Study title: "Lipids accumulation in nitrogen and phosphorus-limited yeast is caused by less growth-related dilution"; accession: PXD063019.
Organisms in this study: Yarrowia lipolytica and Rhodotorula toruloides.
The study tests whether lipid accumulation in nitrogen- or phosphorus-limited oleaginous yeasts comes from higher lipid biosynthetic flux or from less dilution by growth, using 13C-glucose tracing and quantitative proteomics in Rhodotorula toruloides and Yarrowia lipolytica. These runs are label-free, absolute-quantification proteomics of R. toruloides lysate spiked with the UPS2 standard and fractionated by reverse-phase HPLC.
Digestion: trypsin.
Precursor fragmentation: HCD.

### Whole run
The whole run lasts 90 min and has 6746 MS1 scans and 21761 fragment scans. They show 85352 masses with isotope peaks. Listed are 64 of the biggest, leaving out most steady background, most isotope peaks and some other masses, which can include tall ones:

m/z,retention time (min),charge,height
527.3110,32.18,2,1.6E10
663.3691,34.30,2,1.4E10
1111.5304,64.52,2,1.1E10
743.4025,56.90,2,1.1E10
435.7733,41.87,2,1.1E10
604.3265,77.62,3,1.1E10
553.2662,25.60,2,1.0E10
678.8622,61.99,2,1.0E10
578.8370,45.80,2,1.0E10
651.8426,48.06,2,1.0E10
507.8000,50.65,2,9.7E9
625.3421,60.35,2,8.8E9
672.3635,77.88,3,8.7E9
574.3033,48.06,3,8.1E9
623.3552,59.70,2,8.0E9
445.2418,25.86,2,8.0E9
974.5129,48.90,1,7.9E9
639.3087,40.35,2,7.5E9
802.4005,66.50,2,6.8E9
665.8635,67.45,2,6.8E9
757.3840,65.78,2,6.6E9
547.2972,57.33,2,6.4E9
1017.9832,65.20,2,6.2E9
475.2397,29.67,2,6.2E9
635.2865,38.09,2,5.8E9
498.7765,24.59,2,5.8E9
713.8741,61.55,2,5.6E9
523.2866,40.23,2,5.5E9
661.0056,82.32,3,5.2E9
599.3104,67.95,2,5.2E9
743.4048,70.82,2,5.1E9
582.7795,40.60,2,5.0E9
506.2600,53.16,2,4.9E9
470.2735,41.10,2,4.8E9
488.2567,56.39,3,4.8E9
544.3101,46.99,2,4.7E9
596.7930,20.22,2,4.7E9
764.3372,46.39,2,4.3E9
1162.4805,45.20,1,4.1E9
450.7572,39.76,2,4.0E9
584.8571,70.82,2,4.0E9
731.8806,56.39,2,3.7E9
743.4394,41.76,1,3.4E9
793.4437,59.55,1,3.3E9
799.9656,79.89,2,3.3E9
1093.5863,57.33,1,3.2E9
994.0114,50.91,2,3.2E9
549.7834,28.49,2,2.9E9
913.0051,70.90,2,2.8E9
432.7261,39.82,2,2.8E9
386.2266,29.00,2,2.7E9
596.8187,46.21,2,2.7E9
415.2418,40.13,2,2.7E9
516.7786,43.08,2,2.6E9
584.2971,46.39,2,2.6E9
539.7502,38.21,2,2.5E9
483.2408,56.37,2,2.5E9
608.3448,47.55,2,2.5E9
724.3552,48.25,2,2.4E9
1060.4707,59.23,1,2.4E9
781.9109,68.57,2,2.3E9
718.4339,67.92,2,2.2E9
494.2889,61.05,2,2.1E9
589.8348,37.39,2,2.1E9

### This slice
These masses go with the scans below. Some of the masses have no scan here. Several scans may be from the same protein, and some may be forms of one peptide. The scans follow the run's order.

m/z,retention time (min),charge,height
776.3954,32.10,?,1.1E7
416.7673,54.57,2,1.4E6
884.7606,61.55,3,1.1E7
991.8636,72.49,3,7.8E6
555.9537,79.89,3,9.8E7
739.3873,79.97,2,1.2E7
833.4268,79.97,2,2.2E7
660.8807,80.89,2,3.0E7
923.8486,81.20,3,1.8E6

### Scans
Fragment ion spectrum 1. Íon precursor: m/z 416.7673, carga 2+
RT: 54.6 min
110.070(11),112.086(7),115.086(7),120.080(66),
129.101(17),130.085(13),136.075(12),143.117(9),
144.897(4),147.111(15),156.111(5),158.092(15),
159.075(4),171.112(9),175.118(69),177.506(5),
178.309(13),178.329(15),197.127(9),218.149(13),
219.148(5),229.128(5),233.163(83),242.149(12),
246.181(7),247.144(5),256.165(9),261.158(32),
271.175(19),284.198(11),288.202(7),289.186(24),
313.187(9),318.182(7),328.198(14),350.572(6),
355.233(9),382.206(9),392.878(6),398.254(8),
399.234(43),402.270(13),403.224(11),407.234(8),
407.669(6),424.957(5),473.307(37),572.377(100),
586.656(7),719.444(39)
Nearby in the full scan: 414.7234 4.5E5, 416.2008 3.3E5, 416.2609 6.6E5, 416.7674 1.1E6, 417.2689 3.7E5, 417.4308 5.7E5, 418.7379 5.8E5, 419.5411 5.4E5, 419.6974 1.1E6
Peak identities: 147.111 [y1], 218.149 [y2], 289.186 [y3], 402.270 [y4], 473.307 [y5], 572.377 [y6], 719.444 [y7], 261.158 [b2], 129.101 [y1-H2O], 130.085 [y1-NH3], 271.175 [y3-H2O], 233.163 [a2], 143.117 [VA-CO internal], 171.112 [VA internal], 219.148 [FV-CO internal], 247.144 [FV internal], 256.165 [AIA internal], 284.198 [VAI internal], 318.182 [FVA internal], 355.233 [VAIA internal], 120.080 [imm(F)]
Likeliest peptide: LFVAIAAK
Certainty: 99%

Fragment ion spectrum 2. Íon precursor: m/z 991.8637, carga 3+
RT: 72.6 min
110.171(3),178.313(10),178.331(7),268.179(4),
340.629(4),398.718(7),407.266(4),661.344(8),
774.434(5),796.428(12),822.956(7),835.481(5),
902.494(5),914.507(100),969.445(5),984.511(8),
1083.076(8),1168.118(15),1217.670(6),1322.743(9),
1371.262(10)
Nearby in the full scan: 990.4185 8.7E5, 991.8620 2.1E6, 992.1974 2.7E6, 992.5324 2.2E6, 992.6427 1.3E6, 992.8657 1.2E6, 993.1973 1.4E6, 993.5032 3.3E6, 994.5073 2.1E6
Peak identities: 796.428 [y8], 398.718 [y8^2], 984.511 [y10], 1083.076 [y23^2], 1168.118 [y25^2], 1217.670 [y26^2], 1322.743 [y28^2], 1371.262 [y29^2], 914.507 [y29^3], 407.266 [PPLV internal]
Likeliest peptide: MTPPLVGLGGSRPSTPGGTLLSTPPATSAPR
Certainty: 60%

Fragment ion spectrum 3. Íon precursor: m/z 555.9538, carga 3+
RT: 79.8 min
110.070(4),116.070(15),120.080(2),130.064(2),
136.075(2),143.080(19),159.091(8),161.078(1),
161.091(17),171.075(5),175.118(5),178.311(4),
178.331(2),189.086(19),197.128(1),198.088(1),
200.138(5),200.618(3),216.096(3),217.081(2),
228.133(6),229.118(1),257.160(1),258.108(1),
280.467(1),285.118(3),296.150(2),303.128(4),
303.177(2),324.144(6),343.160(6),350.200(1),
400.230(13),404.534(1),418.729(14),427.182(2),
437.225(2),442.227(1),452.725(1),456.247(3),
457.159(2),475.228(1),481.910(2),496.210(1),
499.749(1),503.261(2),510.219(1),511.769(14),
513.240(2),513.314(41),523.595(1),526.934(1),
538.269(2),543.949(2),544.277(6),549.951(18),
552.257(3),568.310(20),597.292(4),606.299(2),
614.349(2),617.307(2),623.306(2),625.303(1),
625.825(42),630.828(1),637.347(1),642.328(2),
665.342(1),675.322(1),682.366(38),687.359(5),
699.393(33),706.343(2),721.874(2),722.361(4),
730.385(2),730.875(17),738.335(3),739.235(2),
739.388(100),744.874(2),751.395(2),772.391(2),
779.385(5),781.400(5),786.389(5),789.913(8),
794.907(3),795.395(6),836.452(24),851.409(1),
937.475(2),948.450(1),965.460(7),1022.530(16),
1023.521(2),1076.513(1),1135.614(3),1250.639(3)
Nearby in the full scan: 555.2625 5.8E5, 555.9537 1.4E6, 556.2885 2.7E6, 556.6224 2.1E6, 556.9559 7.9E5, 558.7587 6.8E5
Peak identities: 175.118 [y1], 513.314 [y4], 257.160 [y4^2], 699.393 [y5], 350.200 [y5^2], 836.452 [y6], 418.729 [y6^2], 1022.530 [y7], 511.769 [y7^2], 1135.614 [y8], 568.310 [y8^2], 1250.639 [y9], 625.825 [y9^2], 682.366 [y10^2], 739.388 [y11^2], 789.913 [y12^2], 189.086 [b2], 303.128 [b3], 503.261 [y7-NH3^2], 617.307 [y9-NH3^2], 730.385 [y11-H2O^2], 730.875 [y11-NH3^2], 781.400 [y12-NH3^2], 171.075 [b2-H2O], 285.118 [b3-H2O], 475.228 [b8-H2O^2], 161.091 [a2], 549.951 [prec-H2O^3], 198.088 [TN-H2O internal], 200.138 [NL-CO internal], 216.096 [TN internal], 228.133 [NL internal], 229.118 [LD internal], 296.150 [WH-CO internal], 324.144 [WH internal], 343.160 [NLD internal], 456.247 [NLDI internal], 552.257 [DIWH internal], 623.306 [IWHW internal], 110.070 [imm(H)], 159.091 [imm(W)]
Likeliest peptide: STNLDIWHWPQLR
Certainty: 99%

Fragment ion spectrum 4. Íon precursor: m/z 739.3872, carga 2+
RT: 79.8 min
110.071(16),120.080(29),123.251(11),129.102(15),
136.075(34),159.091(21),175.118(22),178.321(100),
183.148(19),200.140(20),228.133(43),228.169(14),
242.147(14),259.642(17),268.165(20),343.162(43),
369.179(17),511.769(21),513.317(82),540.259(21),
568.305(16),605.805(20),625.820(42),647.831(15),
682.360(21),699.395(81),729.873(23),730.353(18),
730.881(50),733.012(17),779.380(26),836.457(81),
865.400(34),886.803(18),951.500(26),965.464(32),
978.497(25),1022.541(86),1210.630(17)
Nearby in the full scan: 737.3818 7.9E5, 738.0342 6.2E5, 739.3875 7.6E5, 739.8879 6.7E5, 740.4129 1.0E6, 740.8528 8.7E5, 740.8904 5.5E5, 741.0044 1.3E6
Against scan 3, the neutral mass is about 188.08 Da lighter. Recurring here: scan 3's y4, y5, y6, y7, y7^2, y8^2, y9^2 and y10^2.
Peak identities: 175.118 [y1], 513.317 [y4], 699.395 [y5], 836.457 [y6], 1022.541 [y7], 511.769 [y7^2], 568.305 [y8^2], 625.820 [y9^2], 682.360 [y10^2], 228.133 [b2], 343.162 [b3], 779.380 [b6], 965.464 [b7], 200.140 [a2], 730.881 [prec-NH3^2], 110.071 [imm(H)], 159.091 [imm(W)]
Likeliest peptide: NLDIWHWPQLR
Certainty: 99%

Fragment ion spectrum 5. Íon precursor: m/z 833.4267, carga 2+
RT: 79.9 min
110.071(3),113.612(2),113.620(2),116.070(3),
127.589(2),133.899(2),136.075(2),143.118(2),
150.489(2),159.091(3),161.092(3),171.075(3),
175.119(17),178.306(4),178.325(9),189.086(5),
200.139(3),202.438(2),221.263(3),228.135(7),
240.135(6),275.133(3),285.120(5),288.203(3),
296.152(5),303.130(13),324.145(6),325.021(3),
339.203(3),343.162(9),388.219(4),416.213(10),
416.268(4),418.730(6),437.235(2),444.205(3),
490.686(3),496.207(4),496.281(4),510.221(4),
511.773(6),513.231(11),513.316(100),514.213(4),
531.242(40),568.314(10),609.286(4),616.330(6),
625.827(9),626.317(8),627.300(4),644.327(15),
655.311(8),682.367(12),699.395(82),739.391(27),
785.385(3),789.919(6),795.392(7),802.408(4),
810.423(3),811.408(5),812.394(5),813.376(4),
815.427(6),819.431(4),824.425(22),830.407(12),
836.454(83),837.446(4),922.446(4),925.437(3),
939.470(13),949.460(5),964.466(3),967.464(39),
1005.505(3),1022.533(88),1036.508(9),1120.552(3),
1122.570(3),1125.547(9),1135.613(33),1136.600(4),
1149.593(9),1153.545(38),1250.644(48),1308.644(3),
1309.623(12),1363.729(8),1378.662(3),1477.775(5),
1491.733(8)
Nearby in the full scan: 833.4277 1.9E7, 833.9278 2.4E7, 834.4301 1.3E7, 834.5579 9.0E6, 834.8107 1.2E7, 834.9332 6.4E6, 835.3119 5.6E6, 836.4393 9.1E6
The same neutral mass as scan 3, at another charge and at about the same time. Recurring here: that scan's y7^2, y8, y8^2, y9, y9^2, y10^2, y11^2 and y12^2.
Peak identities: 175.119 [y1], 288.203 [y2], 416.268 [y3], 513.316 [y4], 699.395 [y5], 836.454 [y6], 418.730 [y6^2], 1022.533 [y7], 511.773 [y7^2], 1135.613 [y8], 568.314 [y8^2], 1250.644 [y9], 625.827 [y9^2], 1363.729 [y10], 682.367 [y10^2], 1477.775 [y11], 739.391 [y11^2], 789.919 [y12^2], 189.086 [b2], 303.130 [b3], 416.213 [b4], 531.242 [b5], 644.327 [b6], 830.407 [b7], 967.464 [b8], 1153.545 [b9], 1378.662 [b11], 1491.733 [b12], 819.431 [y6-NH3], 1005.505 [y7-NH3], 171.075 [b2-H2O], 285.120 [b3-H2O], 513.231 [b5-H2O], 514.213 [b5-NH3], 626.317 [b6-H2O], 627.300 [b6-NH3], 812.394 [b7-H2O], 813.376 [b7-NH3], 949.460 [b8-H2O], 161.092 [a2], 275.133 [a3], 388.219 [a4], 616.330 [a6], 802.408 [a7], 939.470 [a8], 1125.547 [a9], 824.425 [prec-H2O^2], 200.139 [NL-CO internal], 228.135 [NL internal], 296.152 [WH-CO internal], 324.145 [WH internal], 339.203 [PQL internal], 343.162 [NLD internal], 110.071 [imm(H)], 159.091 [imm(W)]
Likeliest peptide: STNLDIWHWPQLR
Certainty: 99%

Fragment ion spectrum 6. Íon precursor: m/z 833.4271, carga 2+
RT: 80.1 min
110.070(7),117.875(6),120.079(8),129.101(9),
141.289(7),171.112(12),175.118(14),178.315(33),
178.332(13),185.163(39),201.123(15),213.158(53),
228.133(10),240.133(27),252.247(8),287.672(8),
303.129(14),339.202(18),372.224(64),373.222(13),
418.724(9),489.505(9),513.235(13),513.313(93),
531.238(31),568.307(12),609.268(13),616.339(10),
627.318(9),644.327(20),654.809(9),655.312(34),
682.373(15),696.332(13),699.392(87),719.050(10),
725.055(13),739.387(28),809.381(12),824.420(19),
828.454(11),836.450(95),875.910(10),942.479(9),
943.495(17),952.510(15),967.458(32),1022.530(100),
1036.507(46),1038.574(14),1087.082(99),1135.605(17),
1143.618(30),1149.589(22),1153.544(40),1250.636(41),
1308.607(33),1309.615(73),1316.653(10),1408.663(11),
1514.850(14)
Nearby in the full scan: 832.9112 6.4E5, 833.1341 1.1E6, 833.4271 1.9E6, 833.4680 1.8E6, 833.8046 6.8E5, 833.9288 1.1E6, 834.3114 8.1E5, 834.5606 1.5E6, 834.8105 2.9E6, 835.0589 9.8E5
The same neutral mass as scan 3, in a different charge state and at about the same time. Shared peaks include scan 3's y6, y6^2, y7, y8, y8^2, y9, y10^2 and y11^2.
Peak identities: 175.118 [y1], 513.313 [y4], 699.392 [y5], 836.450 [y6], 418.724 [y6^2], 1022.530 [y7], 1135.605 [y8], 568.307 [y8^2], 1250.636 [y9], 682.373 [y10^2], 739.387 [y11^2], 303.129 [b3], 531.238 [b5], 644.327 [b6], 967.458 [b8], 1153.544 [b9], 513.235 [b5-H2O], 824.420 [prec-H2O^2], 228.133 [NL internal], 339.202 [PQL internal], 110.070 [imm(H)]
Likeliest peptide: STNLDIWHWPQLR
Certainty: 99%

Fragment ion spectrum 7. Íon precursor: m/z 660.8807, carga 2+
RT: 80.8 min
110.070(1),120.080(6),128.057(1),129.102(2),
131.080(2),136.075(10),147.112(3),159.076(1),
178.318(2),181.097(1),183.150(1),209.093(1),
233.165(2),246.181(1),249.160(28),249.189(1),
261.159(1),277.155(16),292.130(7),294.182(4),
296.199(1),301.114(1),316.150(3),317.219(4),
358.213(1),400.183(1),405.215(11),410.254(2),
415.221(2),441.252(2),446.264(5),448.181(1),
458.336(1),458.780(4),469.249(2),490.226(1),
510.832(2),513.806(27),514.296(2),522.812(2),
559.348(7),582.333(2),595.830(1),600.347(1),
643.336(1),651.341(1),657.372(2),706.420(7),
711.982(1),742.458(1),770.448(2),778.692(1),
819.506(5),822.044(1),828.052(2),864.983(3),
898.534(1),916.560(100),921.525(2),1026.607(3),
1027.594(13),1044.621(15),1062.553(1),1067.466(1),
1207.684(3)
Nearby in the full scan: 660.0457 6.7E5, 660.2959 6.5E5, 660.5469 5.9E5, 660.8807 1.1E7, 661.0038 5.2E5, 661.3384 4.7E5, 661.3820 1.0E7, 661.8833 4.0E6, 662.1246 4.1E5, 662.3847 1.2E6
Peak identities: 147.112 [y1], 317.219 [y3], 446.264 [y4], 559.348 [y5], 706.420 [y6], 819.506 [y7], 410.254 [y7^2], 916.560 [y8], 458.780 [y8^2], 1044.621 [y9], 522.812 [y9^2], 1207.684 [y10], 277.155 [b2], 405.215 [b3], 129.102 [y1-H2O], 898.534 [y8-H2O], 1026.607 [y9-H2O], 1027.594 [y9-NH3], 513.806 [y9-H2O^2], 514.296 [y9-NH3^2], 595.830 [y10-NH3^2], 249.160 [a2], 233.165 [LF-CO internal], 261.159 [LF internal], 292.130 [YQ internal], 358.213 [PLF internal], 600.347 [PLFLE internal], 120.080 [imm(F)], 136.075 [imm(Y)]
Likeliest peptide: LYQPLFLEGLK
Certainty: 99%

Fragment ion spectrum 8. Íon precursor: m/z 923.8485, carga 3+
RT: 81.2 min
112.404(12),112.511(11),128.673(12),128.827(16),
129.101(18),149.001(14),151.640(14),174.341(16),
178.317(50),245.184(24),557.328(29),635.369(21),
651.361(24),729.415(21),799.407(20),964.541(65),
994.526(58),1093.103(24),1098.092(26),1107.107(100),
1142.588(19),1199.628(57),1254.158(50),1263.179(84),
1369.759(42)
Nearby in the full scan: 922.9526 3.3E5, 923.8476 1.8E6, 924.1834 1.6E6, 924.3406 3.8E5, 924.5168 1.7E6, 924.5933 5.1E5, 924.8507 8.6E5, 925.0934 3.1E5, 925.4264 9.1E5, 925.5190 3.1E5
Peak identities: 245.184 [y2], 557.328 [y6], 1199.628 [y13], 1369.759 [y15], 994.526 [b10], 651.361 [b13^2], 729.415 [b15^2], 964.541 [b20^2], 1107.107 [b23^2], 1263.179 [b27^2], 1098.092 [b23-H2O^2], 1254.158 [b27-H2O^2]
Likeliest peptide: KPLSPAPAMTPPLVGLGGSRPSTPGGTLL
Certainty: 90%

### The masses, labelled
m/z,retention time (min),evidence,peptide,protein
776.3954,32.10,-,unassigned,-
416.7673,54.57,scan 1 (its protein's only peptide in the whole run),LFVAIAAK,DUF726-domain-containing protein (A0A2T0A2J8) (rests on one peptide)
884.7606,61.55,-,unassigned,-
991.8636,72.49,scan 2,MTPPLVGLGGSRPSTPGGTLLSTPPATSAPR (uncertain),"Arf-GAP domain-containing protein (A0A2T0A198), if the peptide is right"
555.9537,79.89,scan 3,STNLDIWHWPQLR,Arf-GAP domain-containing protein (A0A2T0A198)
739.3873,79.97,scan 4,NLDIWHWPQLR,Arf-GAP domain-containing protein (A0A2T0A198)
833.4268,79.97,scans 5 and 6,STNLDIWHWPQLR,Arf-GAP domain-containing protein (A0A2T0A198)
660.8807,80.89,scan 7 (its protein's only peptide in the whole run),LYQPLFLEGLK,Peroxisomal ATPase PEX6 (A0A2S9ZZ64) (rests on one peptide)
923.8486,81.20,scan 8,KPLSPAPAMTPPLVGLGGSRPSTPGGTLL,Arf-GAP domain-containing protein (A0A2T0A198)

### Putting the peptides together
- Scans 3, 4, 5, 6 and 8: 3 peptides of Arf-GAP domain-containing protein (AAT19DRAFT_9902, A0A2T0A198). These scans cover residues 63-75 and 170-198 of its 510 residues. Scan 2 may belong here too.